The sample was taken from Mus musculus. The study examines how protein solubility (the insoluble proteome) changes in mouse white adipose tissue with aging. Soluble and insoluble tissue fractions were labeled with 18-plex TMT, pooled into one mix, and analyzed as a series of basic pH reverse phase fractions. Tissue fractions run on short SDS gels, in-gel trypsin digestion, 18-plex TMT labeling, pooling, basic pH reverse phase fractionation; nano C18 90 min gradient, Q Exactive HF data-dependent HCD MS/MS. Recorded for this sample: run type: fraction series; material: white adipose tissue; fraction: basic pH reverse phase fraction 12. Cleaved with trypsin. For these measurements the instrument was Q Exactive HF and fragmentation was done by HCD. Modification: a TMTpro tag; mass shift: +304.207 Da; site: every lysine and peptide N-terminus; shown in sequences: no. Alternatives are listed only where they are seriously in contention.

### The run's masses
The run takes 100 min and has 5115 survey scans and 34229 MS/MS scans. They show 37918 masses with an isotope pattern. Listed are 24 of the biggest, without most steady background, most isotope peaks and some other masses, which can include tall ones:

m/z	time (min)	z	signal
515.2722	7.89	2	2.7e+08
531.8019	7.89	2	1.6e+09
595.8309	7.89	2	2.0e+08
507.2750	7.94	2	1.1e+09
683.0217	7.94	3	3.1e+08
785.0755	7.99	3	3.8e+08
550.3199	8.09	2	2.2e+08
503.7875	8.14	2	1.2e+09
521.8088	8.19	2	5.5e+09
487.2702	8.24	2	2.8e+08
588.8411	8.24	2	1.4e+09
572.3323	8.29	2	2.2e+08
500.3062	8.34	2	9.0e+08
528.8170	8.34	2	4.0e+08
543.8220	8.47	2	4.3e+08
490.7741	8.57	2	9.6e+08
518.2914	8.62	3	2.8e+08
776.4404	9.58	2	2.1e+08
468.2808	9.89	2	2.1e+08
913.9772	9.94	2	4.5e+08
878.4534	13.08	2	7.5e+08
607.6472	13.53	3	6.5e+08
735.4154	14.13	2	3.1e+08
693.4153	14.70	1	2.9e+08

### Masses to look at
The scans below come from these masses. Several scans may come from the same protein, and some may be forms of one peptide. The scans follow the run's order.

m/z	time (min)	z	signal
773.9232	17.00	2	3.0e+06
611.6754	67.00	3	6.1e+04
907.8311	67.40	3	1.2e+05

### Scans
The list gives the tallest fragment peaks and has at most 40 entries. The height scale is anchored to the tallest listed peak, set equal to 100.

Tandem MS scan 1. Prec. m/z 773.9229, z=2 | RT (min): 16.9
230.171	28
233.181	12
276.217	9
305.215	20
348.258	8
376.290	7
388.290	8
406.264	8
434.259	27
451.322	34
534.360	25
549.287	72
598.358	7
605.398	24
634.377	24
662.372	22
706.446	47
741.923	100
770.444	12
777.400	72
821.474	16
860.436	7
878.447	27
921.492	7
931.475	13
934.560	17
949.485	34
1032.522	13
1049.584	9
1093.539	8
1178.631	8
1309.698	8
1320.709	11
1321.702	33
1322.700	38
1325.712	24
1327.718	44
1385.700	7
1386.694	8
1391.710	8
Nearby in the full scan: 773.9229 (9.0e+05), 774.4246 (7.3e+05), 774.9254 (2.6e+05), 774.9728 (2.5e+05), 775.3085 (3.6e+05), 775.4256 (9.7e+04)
Candidate: EDIDTAM(+15.99)K
Chance of being right: 99%
Peak identities: 741.923 p-CH4SO^2, 777.400 b4, 549.287 b2, 706.446 y4-CH4SO, 451.322 y1, 949.485 b6, 434.259 b1, 878.447 b5, 534.360 y2-CH4SO, 634.377 a3, 605.398 y3-CH4SO, 662.372 b3, 305.215 whole tag, 934.560 y6-CH4SO, 821.474 y5-CH4SO, 1032.522 b7-CH4SO, 931.475 b6-H2O, 770.444 y4, 1049.584 y7-CH4SO, 406.264 a1, 860.436 b5-H2O, 598.358 y2, 921.492 a6

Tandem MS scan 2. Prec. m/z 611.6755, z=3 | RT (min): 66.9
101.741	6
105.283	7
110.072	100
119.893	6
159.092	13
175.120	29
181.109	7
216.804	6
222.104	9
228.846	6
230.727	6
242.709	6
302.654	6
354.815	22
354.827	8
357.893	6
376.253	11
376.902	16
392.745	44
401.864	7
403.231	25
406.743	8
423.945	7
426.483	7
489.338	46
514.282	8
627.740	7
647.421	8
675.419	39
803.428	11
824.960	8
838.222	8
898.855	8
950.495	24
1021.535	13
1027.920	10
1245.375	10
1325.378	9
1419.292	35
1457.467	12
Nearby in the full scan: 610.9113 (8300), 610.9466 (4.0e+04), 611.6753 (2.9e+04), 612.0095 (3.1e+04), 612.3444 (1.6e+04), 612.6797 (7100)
Candidate: AIWHAFTALDLDR
Chance of being right: 99%
Peak identities: 110.072 imm. H, 489.338 b2, 675.419 b3, 175.120 y1, 403.231 y3, 950.495 y8, 1021.535 y9, 159.092 imm. W, 803.428 y7, 376.253 b1, 647.421 a3, 406.743 b4^2

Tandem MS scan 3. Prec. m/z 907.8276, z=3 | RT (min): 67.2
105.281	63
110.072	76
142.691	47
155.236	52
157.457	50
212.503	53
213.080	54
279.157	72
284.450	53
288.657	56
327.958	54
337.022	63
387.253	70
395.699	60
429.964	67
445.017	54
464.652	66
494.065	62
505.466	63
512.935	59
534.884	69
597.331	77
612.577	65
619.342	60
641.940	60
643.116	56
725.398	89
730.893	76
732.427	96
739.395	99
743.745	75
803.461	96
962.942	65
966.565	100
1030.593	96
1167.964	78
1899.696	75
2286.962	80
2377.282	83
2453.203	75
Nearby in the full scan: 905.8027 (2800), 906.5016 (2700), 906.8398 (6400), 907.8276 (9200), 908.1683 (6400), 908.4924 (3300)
Candidate: AQDLALNYHFLTPFTSM(+15.99)K
Chance of being right: 90%
Peak identities: 966.565 y6-CH4SO, 739.395 b10^2, 803.461 b5, 1030.593 b7, 732.427 b4, 110.072 imm. H, 619.342 b3

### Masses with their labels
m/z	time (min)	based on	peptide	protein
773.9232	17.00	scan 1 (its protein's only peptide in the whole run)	EDIDTAM(+15.99)K	Hadh (rests on one peptide)
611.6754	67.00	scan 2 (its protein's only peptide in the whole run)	AIWHAFTALDLDR	Swap70 (rests on one peptide)
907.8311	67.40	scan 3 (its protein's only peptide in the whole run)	AQDLALNYHFLTPFTSM(+15.99)K	Itih5 (rests on one peptide)